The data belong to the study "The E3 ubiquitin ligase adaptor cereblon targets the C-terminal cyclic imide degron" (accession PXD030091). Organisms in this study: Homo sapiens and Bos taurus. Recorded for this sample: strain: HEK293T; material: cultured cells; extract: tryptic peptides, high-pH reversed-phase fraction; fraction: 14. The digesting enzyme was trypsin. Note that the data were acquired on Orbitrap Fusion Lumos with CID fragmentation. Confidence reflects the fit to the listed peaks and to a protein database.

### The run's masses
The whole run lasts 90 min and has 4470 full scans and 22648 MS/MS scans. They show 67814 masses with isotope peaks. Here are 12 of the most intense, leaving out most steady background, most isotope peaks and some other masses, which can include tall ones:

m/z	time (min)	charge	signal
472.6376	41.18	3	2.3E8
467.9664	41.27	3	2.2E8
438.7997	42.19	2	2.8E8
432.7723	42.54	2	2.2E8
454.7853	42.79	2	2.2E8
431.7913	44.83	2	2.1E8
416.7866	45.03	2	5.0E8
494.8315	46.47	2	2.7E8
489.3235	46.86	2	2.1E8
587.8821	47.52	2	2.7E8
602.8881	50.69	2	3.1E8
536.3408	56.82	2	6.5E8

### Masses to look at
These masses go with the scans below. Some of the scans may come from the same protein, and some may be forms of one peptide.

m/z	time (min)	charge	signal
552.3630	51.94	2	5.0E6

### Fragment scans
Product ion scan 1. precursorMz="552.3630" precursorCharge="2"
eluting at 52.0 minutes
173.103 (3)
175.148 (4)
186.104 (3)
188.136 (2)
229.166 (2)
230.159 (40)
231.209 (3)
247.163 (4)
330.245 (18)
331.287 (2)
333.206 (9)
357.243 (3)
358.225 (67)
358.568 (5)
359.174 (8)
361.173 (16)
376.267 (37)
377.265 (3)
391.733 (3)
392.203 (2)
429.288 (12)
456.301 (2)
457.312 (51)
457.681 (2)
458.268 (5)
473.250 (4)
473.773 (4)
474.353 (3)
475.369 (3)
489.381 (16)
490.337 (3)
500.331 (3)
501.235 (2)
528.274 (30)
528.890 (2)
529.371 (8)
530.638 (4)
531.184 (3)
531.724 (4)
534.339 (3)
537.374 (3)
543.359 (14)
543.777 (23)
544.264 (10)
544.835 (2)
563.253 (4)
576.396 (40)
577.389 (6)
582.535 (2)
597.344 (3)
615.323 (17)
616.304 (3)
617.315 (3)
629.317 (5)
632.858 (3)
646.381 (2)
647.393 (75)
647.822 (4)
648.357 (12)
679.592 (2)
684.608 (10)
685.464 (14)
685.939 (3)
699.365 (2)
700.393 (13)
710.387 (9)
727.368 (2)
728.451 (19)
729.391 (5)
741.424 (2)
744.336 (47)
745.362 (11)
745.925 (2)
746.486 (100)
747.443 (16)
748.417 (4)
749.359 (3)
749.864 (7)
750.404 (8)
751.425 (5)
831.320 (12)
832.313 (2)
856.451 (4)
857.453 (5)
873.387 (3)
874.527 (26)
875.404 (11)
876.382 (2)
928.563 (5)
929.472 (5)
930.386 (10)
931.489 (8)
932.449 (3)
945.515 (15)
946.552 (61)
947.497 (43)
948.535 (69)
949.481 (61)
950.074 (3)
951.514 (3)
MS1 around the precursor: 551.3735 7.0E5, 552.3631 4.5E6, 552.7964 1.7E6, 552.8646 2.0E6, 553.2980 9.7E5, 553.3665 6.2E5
Labelled peaks: y(1) +K(+229.16) 376.267, y(5) 746.486, b(2) +(+229.16)-AG 358.225, b(6) 728.451, b(5)-H2O 597.344, a(2) 330.245, parent-H2O^2 543.359, y(1) 13C 377.265
Possible identities:
* (+229.16)-AGASVIK(+229.16) - weak, 40%
* (+229.16)-AGASVLK(+229.16) - weak, 40%
The sequence fits with Ile and with Leu.
Source protein: Bargin (BARGIN, Q6ZT62) (or a close relative), if the peptide is right

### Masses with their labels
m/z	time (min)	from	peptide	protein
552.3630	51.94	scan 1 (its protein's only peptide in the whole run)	(+229.16)-AGASVIK(+229.16) (only a guess)	BARGIN (or a close relative), if the peptide is right (rests on one peptide)